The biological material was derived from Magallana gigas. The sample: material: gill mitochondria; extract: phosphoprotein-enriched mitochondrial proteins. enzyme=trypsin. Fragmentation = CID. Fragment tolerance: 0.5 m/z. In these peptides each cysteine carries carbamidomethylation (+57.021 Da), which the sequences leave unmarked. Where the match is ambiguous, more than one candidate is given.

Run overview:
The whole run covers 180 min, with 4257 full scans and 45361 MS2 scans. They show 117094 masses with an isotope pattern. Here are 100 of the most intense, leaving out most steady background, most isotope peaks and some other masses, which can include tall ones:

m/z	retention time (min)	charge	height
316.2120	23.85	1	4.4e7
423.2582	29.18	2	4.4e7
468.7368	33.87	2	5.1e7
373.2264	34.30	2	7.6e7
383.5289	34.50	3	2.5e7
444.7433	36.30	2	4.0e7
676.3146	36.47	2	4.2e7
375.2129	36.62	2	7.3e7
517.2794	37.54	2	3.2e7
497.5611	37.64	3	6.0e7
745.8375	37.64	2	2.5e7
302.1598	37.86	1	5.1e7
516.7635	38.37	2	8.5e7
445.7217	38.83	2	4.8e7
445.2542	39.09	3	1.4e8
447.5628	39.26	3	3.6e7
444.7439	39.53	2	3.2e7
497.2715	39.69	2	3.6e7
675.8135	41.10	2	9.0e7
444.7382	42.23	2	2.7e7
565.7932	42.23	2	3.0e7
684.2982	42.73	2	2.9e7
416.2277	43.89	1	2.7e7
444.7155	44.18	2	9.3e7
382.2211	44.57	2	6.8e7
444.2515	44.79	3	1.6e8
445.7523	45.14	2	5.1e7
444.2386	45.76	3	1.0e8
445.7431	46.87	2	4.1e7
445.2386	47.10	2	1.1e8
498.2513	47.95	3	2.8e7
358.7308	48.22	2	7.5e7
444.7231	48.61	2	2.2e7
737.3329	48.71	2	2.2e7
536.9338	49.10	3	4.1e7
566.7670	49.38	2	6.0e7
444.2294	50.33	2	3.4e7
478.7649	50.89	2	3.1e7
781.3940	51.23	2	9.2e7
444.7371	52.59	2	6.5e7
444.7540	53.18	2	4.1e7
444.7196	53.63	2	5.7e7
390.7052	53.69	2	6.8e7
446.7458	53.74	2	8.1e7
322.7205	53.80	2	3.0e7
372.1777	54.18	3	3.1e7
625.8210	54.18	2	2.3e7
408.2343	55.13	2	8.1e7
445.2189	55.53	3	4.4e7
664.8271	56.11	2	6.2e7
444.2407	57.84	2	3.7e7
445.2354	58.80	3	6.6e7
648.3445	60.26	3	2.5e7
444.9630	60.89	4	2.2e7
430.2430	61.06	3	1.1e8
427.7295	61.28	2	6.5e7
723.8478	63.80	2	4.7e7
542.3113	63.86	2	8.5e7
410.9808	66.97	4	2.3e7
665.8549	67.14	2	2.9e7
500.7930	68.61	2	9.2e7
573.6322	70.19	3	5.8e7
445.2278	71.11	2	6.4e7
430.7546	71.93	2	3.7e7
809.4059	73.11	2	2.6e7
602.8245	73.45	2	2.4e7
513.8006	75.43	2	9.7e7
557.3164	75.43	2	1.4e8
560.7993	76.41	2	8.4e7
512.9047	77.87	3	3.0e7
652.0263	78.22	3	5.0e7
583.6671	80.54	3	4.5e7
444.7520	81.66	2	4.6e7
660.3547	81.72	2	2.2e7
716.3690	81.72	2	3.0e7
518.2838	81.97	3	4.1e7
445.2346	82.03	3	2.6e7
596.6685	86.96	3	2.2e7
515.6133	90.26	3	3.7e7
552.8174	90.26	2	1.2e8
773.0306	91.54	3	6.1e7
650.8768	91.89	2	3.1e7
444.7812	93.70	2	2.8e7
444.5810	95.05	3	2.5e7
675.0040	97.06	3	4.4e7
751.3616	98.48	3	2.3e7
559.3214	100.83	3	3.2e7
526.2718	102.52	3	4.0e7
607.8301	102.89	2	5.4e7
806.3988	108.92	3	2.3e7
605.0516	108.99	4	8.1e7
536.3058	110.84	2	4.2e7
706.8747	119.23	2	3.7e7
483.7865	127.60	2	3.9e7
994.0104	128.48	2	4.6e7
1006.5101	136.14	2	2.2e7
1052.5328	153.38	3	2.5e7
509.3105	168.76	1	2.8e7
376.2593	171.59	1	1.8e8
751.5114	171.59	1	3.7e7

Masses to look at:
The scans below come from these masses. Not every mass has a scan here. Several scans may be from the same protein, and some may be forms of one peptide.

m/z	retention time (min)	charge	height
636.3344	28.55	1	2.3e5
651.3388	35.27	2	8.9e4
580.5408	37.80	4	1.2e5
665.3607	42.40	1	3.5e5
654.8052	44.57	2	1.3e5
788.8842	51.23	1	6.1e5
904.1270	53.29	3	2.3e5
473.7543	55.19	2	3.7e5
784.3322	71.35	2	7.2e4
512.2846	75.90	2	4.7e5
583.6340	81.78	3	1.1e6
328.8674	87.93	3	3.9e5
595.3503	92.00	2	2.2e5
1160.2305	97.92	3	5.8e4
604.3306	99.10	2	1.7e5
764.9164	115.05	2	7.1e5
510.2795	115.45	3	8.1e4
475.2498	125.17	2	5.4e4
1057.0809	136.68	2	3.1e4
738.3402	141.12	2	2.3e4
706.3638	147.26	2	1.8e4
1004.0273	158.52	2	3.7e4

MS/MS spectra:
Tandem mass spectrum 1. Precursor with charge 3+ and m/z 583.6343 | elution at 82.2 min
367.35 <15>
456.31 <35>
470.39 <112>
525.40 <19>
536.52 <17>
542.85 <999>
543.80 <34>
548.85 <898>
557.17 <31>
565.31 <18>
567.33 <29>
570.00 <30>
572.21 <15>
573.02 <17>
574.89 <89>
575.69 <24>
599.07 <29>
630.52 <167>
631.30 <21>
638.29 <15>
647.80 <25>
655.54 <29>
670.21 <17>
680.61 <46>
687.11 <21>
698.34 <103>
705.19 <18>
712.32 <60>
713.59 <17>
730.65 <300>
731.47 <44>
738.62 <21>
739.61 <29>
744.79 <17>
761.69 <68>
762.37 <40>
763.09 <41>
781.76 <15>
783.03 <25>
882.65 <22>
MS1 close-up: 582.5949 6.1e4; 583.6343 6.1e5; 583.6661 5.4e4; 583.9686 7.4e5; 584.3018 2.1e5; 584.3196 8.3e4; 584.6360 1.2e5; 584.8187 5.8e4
Best hit: not identified

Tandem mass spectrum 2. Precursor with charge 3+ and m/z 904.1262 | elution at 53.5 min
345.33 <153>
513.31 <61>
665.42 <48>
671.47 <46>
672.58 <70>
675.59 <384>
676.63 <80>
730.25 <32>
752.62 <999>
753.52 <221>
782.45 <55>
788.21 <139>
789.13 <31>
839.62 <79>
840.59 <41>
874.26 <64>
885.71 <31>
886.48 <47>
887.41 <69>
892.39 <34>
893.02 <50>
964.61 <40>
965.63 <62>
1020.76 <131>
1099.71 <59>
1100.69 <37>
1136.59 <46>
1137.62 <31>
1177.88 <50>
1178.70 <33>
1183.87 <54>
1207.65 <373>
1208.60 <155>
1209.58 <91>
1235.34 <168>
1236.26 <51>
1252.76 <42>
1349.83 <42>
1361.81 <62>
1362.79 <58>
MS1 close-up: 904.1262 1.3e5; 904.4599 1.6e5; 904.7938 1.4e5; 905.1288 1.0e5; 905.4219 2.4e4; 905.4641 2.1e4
Best hit: LQDGEKPPVGDAPGPPTSQGPTAPAPTK
Estimated confidence: strong
Protein: Eukaryotic translation initiation factor 3 subunit G (CGI_10008836, K1QCU0, Magallana gigas)
Peak assignments:
345.33 → y3+ +PTK
513.31 → y5+ +PA
782.45 → y8+ +PTA
839.62 → y9+ +G
1252.76 → y13+
1349.83 → y14+ +P
675.59 → y14++
752.62 → y16++ +PG
788.21 → y17++ +A
874.26 → y19++ +GD
1020.76 → y22++ +PPV
1177.88 → y25++ +GEK
1235.34 → y26++ +D
671.47 → b6+
964.61 → b9+ +PPV
1136.59 → b11+ +GD
1207.65 → b12+ +A
1361.81 → b14+ +PG
730.25 → b15++ +P
1099.71 → b23++
1183.87 → b25++ +PA
672.58 → b14-H2O++
840.59 → y9+ isotope
1208.60 → b12+ isotope
1362.79 → b14+ isotope

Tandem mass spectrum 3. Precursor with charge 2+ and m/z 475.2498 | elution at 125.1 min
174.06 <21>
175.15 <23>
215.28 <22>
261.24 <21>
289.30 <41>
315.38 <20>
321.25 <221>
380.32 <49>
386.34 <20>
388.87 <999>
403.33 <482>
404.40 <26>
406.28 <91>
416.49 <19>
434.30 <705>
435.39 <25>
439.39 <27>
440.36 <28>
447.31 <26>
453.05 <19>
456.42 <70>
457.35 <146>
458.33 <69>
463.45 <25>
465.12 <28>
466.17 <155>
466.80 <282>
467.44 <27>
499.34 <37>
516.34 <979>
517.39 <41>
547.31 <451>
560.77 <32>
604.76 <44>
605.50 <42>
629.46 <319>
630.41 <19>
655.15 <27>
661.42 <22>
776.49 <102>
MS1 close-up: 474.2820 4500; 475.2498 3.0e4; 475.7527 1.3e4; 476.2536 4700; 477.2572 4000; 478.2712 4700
Best hit: (ac)-MFIINNR
Estimated confidence: very strong
Protein: Uncharacterized protein (CGI_10004099, K1QI52, Magallana gigas)
Peak assignments:
175.15 → y1+ +R
289.30 → y2+ +N
403.33 → y3+ +N
516.34 → y4+ +I
629.46 → y5+ +I
776.49 → y6+ +F
388.87 → y6++
174.06 → b1+ +(ac)-M
321.25 → b2+ +F
434.30 → b3+ +I
547.31 → b4+ +I
661.42 → b5+ +N
386.34 → y3-NH3+
499.34 → y4-NH3+
406.28 → a3+
466.17 → parent-H2O++
404.40 → y3+ isotope
435.39 → b3+ isotope
517.39 → y4+ isotope
630.41 → y5+ isotope

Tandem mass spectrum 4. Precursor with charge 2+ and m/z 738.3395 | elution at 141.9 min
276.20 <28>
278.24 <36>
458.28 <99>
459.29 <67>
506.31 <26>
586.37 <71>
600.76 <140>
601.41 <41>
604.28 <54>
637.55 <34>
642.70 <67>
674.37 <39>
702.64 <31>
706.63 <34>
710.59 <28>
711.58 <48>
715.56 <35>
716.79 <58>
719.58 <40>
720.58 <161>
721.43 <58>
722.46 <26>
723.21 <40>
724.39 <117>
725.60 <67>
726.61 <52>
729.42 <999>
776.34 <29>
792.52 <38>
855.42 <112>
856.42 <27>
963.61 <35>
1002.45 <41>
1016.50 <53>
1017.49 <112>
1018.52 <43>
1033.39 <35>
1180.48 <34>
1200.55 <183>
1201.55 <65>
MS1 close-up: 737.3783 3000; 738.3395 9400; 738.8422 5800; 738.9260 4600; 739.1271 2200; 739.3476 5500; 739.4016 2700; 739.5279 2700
Best hit: QFPTFMSMIDMK
Estimated confidence: very strong
Protein: Y+L amino acid transporter 2 (A0A8W8L4H5, Magallana gigas)
Peak assignments:
278.24 → y2+ +MK
506.31 → y4+ +ID
724.39 → y6+ +SM
855.42 → y7+ +M
1002.45 → y8+ +F
1200.55 → y10+ +PT
600.76 → y10++
674.37 → y11++ +F
276.20 → b2+ +QF
604.28 → b5-NH3+
1180.48 → b10-H2O+
729.42 → parent-H2O++
856.42 → y7+ isotope
1201.55 → y10+ isotope

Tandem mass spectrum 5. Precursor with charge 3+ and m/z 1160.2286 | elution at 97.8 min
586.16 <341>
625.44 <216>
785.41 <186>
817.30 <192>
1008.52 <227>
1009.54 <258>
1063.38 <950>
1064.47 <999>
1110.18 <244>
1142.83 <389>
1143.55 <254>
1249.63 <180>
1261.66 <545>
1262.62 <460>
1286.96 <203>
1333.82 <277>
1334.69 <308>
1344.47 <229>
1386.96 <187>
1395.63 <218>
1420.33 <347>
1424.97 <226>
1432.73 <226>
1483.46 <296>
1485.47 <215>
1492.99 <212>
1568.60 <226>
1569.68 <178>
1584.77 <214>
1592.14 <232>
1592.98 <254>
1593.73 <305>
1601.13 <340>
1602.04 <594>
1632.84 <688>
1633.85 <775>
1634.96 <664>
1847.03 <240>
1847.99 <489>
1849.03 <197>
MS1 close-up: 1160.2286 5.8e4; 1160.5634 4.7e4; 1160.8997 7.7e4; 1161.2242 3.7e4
Best hit: QGVVIQPGQQQGIGNQPPGYGNPTPGYNQGPAPY
Estimated confidence: weak
Protein: Uncharacterized protein (A0A8W8HXQ1, Magallana gigas), if the peptide is right
Peak assignments:
1063.38 → y10+
1261.66 → y12+ +PT
1432.73 → y14+ +GN
1847.03 → y18+
625.44 → b6+
1333.82 → b13+
1632.84 → b16+ +GNQ
1601.13 → b32++
1592.14 → b32-H2O++
1262.62 → y12+ isotope
1633.85 → b16+ isotope

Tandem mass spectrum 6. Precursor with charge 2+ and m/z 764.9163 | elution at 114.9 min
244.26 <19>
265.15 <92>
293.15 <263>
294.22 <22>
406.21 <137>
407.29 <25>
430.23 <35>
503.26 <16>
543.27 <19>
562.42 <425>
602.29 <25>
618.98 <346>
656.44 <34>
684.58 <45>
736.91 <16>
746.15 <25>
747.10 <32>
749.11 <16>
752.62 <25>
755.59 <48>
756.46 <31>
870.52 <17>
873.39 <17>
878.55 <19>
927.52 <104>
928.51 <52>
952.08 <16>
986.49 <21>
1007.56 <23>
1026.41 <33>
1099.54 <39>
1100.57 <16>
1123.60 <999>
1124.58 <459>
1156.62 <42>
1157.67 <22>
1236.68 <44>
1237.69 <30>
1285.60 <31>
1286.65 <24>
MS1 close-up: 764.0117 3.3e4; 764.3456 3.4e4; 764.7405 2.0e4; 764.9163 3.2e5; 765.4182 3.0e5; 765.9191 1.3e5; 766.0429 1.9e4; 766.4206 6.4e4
Best hit: YEIPVGDVLIGEPK
Estimated confidence: very strong
Protein: Neutral alpha-glucosidase AB (CGI_10028648, K1RB91, Magallana gigas)
Peak assignments:
430.23 → y4+
543.27 → y5+ +I
656.44 → y6+ +L
755.59 → y7+ +V
870.52 → y8+ +D
927.52 → y9+ +G
1123.60 → y11+ +PV
562.42 → y11++
1236.68 → y12+ +I
618.98 → y12++
293.15 → b2+ +YE
406.21 → b3+ +I
503.26 → b4+ +P
602.29 → b5+ +V
873.39 → b8+ +GDV
986.49 → b9+ +L
1099.54 → b10+ +I
1156.62 → b11+ +G
1285.60 → b12+ +E
265.15 → a2+
407.29 → b3+ isotope
928.51 → y9+ isotope
1100.57 → b10+ isotope
1124.58 → y11+ isotope
1157.67 → b11+ isotope
1237.69 → y12+ isotope
1286.65 → b12+ isotope

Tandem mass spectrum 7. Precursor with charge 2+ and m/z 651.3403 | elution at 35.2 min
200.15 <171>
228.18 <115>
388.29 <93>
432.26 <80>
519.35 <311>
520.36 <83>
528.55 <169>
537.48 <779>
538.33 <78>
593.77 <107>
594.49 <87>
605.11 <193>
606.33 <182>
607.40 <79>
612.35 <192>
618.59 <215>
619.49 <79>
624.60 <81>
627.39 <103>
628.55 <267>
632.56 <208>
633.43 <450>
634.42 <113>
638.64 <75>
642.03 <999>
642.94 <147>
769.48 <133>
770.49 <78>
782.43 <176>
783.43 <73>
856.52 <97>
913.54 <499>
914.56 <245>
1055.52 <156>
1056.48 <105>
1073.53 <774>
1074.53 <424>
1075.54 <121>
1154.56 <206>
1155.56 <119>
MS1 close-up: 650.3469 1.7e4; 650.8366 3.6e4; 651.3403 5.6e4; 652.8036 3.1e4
Best hit: no confident match

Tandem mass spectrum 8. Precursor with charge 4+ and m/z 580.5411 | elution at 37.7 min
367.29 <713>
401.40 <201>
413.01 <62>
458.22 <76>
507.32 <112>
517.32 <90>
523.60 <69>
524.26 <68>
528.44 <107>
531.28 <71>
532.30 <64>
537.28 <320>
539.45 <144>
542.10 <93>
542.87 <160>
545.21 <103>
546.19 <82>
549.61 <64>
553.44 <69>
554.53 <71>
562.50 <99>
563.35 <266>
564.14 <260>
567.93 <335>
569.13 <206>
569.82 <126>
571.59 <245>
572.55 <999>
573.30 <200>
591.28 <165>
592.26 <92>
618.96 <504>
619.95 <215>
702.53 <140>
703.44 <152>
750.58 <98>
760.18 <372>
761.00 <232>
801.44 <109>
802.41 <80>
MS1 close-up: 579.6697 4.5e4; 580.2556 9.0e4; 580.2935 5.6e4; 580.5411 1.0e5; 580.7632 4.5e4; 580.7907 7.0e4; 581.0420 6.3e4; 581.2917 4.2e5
Best hit: KKPEAQPEEQAPANPIEGEEK
Estimated confidence: strong
Protein: Neutral alpha-glucosidase AB (CGI_10028648, K1RB91, Magallana gigas)
Peak assignments:
591.28 → y5+
801.44 → y7+ +PI
401.40 → y7++
458.22 → y8++ +N
554.53 → b5+
618.96 → b11++
760.18 → b14++ +PAN
537.28 → b5-NH3+

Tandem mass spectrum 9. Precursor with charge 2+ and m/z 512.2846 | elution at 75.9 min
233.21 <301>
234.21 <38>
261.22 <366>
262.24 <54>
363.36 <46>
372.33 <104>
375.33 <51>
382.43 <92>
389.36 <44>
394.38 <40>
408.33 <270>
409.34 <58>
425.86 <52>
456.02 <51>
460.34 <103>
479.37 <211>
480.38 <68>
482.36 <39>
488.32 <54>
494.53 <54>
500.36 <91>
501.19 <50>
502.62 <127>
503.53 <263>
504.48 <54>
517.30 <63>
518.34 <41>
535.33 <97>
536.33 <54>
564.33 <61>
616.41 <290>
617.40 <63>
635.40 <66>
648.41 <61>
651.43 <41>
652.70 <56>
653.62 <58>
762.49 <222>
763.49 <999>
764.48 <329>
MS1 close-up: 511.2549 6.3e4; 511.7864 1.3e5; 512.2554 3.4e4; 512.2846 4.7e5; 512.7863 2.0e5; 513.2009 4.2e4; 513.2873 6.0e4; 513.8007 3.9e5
Best hit: LFFVGAQNK
Estimated confidence: very strong
Protein: Y+L amino acid transporter 2 (A0A8W8L4H5, Magallana gigas)
Peak assignments:
389.36 → y3+ +QNK
460.34 → y4+ +A
517.30 → y5+ +G
616.41 → y6+ +V
763.49 → y7+ +F
382.43 → y7++
408.33 → b3+ +LFF
564.33 → b5+ +VG
635.40 → b6+ +A
372.33 → y3-NH3+
500.36 → y5-NH3+
233.21 → a2+
479.37 → a4+
261.22 → y2+ or b2+
503.53 → parent-H2O++
409.34 → b3+ isotope
764.48 → y7+ isotope

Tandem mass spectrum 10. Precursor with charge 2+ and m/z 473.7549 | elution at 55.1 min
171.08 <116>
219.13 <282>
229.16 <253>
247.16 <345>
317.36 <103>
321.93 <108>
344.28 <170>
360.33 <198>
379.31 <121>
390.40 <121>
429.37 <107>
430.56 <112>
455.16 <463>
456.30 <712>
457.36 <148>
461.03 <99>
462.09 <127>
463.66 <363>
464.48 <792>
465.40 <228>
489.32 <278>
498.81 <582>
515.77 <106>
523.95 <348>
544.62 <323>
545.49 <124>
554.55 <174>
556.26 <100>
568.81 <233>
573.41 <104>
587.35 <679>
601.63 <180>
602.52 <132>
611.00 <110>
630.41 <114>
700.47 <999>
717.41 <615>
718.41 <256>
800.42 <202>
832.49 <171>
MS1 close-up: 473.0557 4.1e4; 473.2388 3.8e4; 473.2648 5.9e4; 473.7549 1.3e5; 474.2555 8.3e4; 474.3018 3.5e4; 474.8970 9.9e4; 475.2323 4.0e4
Best hit: DMINGVAVK
Estimated confidence: weak
Protein: a variant or close relative of Neutral alpha-glucosidase AB (CGI_10028648, K1RB91, Magallana gigas), if the peptide is right
Peak assignments:
317.36 → y3+ +AVK
587.35 → y6+ +NGV
700.47 → y7+ +I
247.16 → b2+ +DM
360.33 → b3+ +I
630.41 → b6+ +NGV
800.42 → b8+ +AV
219.13 → a2+
229.16 → y2-NH3+ or b2-H2O+
456.30 → b4-H2O+ or y5-NH3+
464.48 → parent-H2O++

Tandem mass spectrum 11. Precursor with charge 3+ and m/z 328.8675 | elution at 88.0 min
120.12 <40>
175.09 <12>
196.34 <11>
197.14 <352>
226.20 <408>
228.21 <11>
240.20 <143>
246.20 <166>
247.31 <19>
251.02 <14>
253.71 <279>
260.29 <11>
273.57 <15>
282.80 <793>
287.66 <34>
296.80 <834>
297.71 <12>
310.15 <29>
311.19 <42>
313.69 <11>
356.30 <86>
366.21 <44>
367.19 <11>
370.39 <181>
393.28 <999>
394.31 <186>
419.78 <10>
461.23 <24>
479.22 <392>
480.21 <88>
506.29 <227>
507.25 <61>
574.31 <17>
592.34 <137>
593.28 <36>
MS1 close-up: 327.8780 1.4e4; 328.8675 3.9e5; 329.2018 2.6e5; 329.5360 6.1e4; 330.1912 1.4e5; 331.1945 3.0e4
Best hit: GPLPINFVK
Estimated confidence: weak
Peak assignments:
246.20 → y2+ +VK
393.28 → y3+ +F
197.14 → y3++
592.34 → b6+
296.80 → b6++
370.39 → b7++ +F
287.66 → b6-H2O++
120.12 → imm. F
394.31 → y3+ isotope
593.28 → b6+ isotope

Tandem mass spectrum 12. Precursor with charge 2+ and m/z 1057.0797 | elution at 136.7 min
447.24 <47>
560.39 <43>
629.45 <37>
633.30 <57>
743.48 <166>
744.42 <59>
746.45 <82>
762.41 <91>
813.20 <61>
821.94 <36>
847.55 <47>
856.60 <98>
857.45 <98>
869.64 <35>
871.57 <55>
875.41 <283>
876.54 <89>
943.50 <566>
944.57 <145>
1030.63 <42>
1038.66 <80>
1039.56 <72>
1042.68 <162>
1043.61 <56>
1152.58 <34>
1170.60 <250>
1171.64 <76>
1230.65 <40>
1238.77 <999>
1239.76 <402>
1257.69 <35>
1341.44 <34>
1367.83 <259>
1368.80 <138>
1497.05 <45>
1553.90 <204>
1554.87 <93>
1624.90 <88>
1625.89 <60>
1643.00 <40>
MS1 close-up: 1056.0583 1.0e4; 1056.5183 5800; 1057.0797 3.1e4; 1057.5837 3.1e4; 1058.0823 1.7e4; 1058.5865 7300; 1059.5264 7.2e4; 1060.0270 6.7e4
Best hit: IDFIAGEEPVVSINAQGLLK
Estimated confidence: very strong
Protein: a variant or close relative of Neutral alpha-glucosidase AB (CGI_10028648, K1RB91, Magallana gigas)
Peak assignments:
629.45 → y6+
743.48 → y7+ +N
856.60 → y8+ +I
943.50 → y9+ +S
1042.68 → y10+ +V
1238.77 → y12+ +PV
1367.83 → y13+ +E
1497.05 → y14+ +E
1553.90 → y15+ +G
1624.90 → y16+ +A
813.20 → y16++
869.64 → y17++ +I
560.39 → b5+
746.45 → b7+ +GE
875.41 → b8+ +E
1170.60 → b11+ +PVV
1257.69 → b12+ +S
857.45 → b8-H2O+
1152.58 → b11-H2O+
847.55 → a8+
744.42 → y7+ isotope
876.54 → b8+ isotope
944.57 → y9+ isotope
1171.64 → b11+ isotope
1239.76 → y12+ isotope
1368.80 → y13+ isotope
1554.87 → y15+ isotope
1625.89 → y16+ isotope

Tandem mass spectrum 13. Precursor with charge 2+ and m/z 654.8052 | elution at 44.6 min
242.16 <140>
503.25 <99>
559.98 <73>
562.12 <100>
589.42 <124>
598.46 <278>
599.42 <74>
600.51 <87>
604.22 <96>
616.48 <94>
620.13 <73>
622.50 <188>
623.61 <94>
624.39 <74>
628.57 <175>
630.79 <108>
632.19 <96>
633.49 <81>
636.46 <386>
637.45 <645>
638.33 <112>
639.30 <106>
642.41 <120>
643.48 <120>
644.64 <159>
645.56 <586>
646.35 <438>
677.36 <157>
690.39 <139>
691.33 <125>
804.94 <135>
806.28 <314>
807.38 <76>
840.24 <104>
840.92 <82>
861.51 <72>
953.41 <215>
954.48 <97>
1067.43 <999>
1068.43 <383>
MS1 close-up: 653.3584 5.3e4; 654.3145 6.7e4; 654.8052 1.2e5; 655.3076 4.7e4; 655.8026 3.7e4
Best hit: IQNFEDNSVDK
Estimated confidence: very strong
Protein: Myosin motor domain-containing protein (A0A8W8K1C0, Magallana gigas)
Peak assignments:
562.12 → y5+
677.36 → y6+ +D
806.28 → y7+ +E
953.41 → y8+ +F
1067.43 → y9+ +N
598.46 → y10++ +Q
242.16 → b2+ +IQ
503.25 → b4+ +NF
632.19 → b5+ +E
861.51 → b7+ +DN
589.42 → y10-H2O++
645.56 → parent-H2O++
807.38 → y7+ isotope
954.48 → y8+ isotope
1068.43 → y9+ isotope

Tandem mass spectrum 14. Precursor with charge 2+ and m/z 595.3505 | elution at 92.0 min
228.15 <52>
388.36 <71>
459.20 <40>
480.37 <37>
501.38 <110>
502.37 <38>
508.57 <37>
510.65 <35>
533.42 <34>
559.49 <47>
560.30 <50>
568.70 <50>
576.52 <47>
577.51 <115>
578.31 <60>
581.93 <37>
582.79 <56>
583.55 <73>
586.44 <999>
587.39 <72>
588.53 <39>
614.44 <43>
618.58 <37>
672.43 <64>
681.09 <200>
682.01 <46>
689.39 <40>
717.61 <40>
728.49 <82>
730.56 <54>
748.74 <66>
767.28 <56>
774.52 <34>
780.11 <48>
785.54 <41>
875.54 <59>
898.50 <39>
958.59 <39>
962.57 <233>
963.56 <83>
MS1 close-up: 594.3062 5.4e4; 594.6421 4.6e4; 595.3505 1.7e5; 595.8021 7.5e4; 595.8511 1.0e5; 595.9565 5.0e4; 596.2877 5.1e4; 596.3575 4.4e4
Best hit: INSFNILIQK
Estimated confidence: very strong
Protein: Y+L amino acid transporter 2 (A0A8W8L4H5, Magallana gigas)
Peak assignments:
388.36 → y3+ +IQK
501.38 → y4+ +L
614.44 → y5+ +I
728.49 → y6+ +N
875.54 → y7+ +F
962.57 → y8+ +S
228.15 → b2+ +IN
689.39 → b6+
672.43 → b6-NH3+
785.54 → b7-NH3+
898.50 → b8-NH3+
774.52 → a7+
586.44 → parent-H2O++
502.37 → y4+ isotope
963.56 → y8+ isotope

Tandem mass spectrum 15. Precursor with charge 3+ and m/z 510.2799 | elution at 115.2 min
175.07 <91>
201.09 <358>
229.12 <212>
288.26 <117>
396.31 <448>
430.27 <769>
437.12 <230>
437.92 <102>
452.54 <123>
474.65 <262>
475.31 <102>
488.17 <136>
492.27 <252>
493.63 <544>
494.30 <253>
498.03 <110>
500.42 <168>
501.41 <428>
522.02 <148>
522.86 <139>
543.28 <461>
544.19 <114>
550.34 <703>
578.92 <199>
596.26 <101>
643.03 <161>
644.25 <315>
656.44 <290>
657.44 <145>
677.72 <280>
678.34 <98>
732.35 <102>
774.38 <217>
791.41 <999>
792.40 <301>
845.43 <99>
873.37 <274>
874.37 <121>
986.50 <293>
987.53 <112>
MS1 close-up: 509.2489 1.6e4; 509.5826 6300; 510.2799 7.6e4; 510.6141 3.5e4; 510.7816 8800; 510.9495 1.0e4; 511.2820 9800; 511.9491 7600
The same neutral mass as scan 6, in a different charge state and at about the same time. Shared peaks include scan 6's b8+, b9+, y4+, y5+ and y6+.
Best hit: YEIPVGDVLIGEPK
Estimated confidence: strong
Protein: Neutral alpha-glucosidase AB (CGI_10028648, K1RB91, Magallana gigas)
Peak assignments:
430.27 → y4+
543.28 → y5+ +I
656.44 → y6+ +L
774.38 → b7+
873.37 → b8+ +V
437.12 → b8++
986.50 → b9+ +L
493.63 → b9++
550.34 → b10++ +I
578.92 → b11++ +G
544.19 → y5+ isotope
657.44 → y6+ isotope
874.37 → b8+ isotope
987.53 → b9+ isotope

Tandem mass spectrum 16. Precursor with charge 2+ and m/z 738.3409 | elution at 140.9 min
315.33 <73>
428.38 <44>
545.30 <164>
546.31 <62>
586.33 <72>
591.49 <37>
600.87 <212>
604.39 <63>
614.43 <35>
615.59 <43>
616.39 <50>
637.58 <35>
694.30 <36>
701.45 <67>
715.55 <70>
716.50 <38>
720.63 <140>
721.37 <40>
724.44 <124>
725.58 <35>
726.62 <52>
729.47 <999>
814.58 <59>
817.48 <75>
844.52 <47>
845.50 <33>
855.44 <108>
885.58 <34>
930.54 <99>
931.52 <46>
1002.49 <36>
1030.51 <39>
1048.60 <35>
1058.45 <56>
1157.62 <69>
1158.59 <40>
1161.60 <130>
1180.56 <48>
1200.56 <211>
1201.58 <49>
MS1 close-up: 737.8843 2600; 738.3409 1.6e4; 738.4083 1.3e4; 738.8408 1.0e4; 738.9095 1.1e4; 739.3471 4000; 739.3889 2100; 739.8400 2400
The same precursor as scan 4. Recurring here: scan 4's y6+, y7+, y8+, y10+ and y10++.
Best hit: QFPTFMSMIDMK
Estimated confidence: strong
Protein: Y+L amino acid transporter 2 (A0A8W8L4H5, Magallana gigas)
Peak assignments:
724.44 → y6+
855.44 → y7+ +M
428.38 → y7++
1002.49 → y8+ +F
1200.56 → y10+ +PT
600.87 → y10++
604.39 → b5-NH3+
1180.56 → b10-H2O+
729.47 → parent-H2O++
725.58 → y6+ isotope
1201.58 → y10+ isotope

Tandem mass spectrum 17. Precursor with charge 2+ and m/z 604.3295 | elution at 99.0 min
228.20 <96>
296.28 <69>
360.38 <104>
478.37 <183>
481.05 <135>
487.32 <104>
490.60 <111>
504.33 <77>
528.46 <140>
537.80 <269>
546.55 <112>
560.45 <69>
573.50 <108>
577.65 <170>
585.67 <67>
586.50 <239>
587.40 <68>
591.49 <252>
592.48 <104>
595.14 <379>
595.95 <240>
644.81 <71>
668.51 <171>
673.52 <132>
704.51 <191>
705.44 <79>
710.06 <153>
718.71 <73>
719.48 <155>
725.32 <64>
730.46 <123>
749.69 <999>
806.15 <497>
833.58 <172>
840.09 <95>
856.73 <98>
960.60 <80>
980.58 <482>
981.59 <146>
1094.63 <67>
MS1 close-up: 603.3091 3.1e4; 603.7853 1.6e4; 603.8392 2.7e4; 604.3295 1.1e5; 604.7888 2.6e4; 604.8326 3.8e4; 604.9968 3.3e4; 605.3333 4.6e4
Best hit: INFEILTTEK
Estimated confidence: very strong
Protein: NADH dehydrogenase [ubiquinone] 1 alpha subcomplex assembly factor 3 (A0A8W8HVX4, Magallana gigas)
Peak assignments:
478.37 → y4+
591.49 → y5+ +L
296.28 → y5++
704.51 → y6+ +I
833.58 → y7+ +E
980.58 → y8+ +F
1094.63 → y9+ +N
228.20 → b2+ +IN
504.33 → b4+ +FE
730.46 → b6+ +IL
573.50 → y5-H2O+
487.32 → b4-NH3+
595.14 → parent-H2O++
592.48 → y5+ isotope
705.44 → y6+ isotope
981.59 → y8+ isotope

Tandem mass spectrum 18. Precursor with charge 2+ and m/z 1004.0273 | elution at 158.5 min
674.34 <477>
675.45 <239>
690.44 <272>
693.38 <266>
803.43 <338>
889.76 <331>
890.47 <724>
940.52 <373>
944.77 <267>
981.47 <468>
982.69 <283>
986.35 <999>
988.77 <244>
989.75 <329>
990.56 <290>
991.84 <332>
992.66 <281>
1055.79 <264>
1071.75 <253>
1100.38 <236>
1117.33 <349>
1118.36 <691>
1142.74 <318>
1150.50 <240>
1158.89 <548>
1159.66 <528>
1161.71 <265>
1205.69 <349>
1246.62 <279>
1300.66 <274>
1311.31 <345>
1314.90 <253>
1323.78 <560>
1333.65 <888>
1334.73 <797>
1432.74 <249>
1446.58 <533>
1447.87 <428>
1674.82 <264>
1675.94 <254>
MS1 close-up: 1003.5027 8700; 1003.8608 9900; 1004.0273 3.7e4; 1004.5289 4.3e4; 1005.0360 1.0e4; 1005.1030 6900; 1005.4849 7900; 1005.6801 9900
Best hit: DLQGFLSQDLSLMLLDAK
Estimated confidence: strong
Protein: Uncharacterized protein (A0A8W8MDQ0, Magallana gigas)
Peak assignments:
690.44 → y6+
803.43 → y7+ +L
890.47 → y8+ +S
1246.62 → y11+ +QDL
1333.65 → y12+ +S
1446.58 → y13+ +L
674.34 → b6+
1674.82 → b15+
1100.38 → b10-NH3+
1300.66 → b12-NH3+
675.45 → b6+ isotope
1334.73 → y12+ isotope
1675.94 → b15+ isotope

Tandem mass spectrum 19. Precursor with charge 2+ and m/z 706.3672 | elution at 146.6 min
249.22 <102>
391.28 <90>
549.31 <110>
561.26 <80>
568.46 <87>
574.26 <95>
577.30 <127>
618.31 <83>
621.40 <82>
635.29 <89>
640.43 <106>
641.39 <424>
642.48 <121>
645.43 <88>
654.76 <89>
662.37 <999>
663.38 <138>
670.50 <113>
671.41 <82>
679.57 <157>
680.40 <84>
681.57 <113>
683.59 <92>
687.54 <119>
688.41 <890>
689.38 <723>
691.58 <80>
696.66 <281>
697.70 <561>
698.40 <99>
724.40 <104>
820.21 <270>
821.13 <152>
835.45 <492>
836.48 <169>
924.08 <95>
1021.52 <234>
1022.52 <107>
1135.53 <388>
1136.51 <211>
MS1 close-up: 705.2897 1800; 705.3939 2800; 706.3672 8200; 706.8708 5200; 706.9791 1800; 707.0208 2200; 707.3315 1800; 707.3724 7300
Best hit: LYNWFGELLEK
Estimated confidence: very strong
Protein: Uncharacterized protein (A0A8W8MDQ0, Magallana gigas)
Peak assignments:
688.41 → y6+
835.45 → y7+ +F
1021.52 → y8+ +W
1135.53 → y9+ +N
568.46 → y9++
391.28 → b3+ +LYN
577.30 → b4+ +W
724.40 → b5+ +F
249.22 → a2+
549.31 → a4+
697.70 → parent-H2O++
836.48 → y7+ isotope
1022.52 → y8+ isotope

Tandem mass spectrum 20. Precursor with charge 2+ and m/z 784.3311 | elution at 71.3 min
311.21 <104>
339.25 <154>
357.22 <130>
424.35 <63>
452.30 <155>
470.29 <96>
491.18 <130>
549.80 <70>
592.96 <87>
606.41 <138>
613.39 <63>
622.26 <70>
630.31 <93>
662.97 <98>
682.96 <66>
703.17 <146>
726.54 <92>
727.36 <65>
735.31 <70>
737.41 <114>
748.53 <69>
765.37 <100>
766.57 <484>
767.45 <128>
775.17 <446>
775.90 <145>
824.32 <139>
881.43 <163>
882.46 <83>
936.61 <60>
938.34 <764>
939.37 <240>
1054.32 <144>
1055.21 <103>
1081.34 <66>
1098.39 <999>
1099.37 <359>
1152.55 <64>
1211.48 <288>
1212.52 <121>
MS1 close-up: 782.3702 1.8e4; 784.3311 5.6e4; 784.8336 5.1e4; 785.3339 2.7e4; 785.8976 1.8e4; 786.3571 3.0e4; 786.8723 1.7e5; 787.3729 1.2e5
Best hit: ENIICGGSDMNMAR
Estimated confidence: strong
Protein: Uncharacterized protein (CGI_10004099, K1QI52, Magallana gigas)
Peak assignments:
491.18 → y4+
622.26 → y5+ +M
737.41 → y6+ +D
824.32 → y7+ +S
881.43 → y8+ +G
938.34 → y9+ +G
1098.39 → y10+ +C
549.80 → y10++
1211.48 → y11+ +I
606.41 → y11++
662.97 → y12++ +I
357.22 → b3+ +ENI
470.29 → b4+ +I
630.31 → b5+ +C
1081.34 → y10-NH3+
339.25 → b3-H2O+
452.30 → b4-H2O+
613.39 → b5-NH3+
775.17 → parent-H2O++
882.46 → y8+ isotope
939.37 → y9+ isotope
1099.37 → y10+ isotope
1212.52 → y11+ isotope

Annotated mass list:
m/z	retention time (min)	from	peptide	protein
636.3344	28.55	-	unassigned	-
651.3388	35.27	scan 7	unassigned	-
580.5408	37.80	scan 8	KKPEAQPEEQAPANPIEGEEK	Neutral alpha-glucosidase AB (K1RB91)
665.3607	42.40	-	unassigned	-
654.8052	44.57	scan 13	IQNFEDNSVDK	Myosin motor domain-containing protein (A0A8W8K1C0)
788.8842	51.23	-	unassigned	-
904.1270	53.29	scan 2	LQDGEKPPVGDAPGPPTSQGPTAPAPTK	Eukaryotic translation initiation factor 3 subunit G (K1QCU0)
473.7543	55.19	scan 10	DMINGVAVK (uncertain)	a variant or close relative of Neutral alpha-glucosidase AB (K1RB91), if the peptide is right
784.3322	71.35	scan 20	ENIICGGSDMNMAR	Uncharacterized protein (K1QI52)
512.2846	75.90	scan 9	LFFVGAQNK	Y+L amino acid transporter 2 (A0A8W8L4H5)
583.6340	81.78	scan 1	unassigned	-
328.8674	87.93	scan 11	GPLPINFVK (only a guess)	-
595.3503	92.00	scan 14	INSFNILIQK	Y+L amino acid transporter 2 (A0A8W8L4H5)
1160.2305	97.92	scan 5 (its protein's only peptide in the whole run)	QGVVIQPGQQQGIGNQPPGYGNPTPGYNQGPAPY (uncertain)	Uncharacterized protein (A0A8W8HXQ1), if the peptide is right (rests on one peptide)
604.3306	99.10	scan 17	INFEILTTEK	NADH dehydrogenase [ubiquinone] 1 alpha subcomplex assembly factor 3 (A0A8W8HVX4)
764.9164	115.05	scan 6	YEIPVGDVLIGEPK	Neutral alpha-glucosidase AB (K1RB91)
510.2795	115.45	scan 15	YEIPVGDVLIGEPK	Neutral alpha-glucosidase AB (K1RB91)
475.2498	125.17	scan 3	(ac)-MFIINNR	Uncharacterized protein (K1QI52)
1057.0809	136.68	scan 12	IDFIAGEEPVVSINAQGLLK	a variant or close relative of Neutral alpha-glucosidase AB (K1RB91)
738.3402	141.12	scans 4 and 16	QFPTFMSMIDMK	Y+L amino acid transporter 2 (A0A8W8L4H5)
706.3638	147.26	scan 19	LYNWFGELLEK	Uncharacterized protein (A0A8W8MDQ0)
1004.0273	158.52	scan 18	DLQGFLSQDLSLMLLDAK	Uncharacterized protein (A0A8W8MDQ0)

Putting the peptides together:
- Scans 3 and 20: 2 peptides of Uncharacterized protein (CGI_10004099, K1QI52, Magallana gigas). These scans cover residues 1-7 and 293-306 of its 358 residues.
- Scans 4, 9, 14 and 16: 3 peptides of Y+L amino acid transporter 2 (A0A8W8L4H5, Magallana gigas). These scans cover residues 321-341 and 460-469 of its 485 residues.
- Scans 6, 8, 12 and 15: 3 peptides of Neutral alpha-glucosidase AB (CGI_10028648, K1RB91, Magallana gigas) or of its close relatives. Scan 10 may belong here too.
- Scans 18 and 19: 2 peptides of Uncharacterized protein (A0A8W8MDQ0, Magallana gigas). These scans cover residues 136-153 and 175-185 of its 582 residues.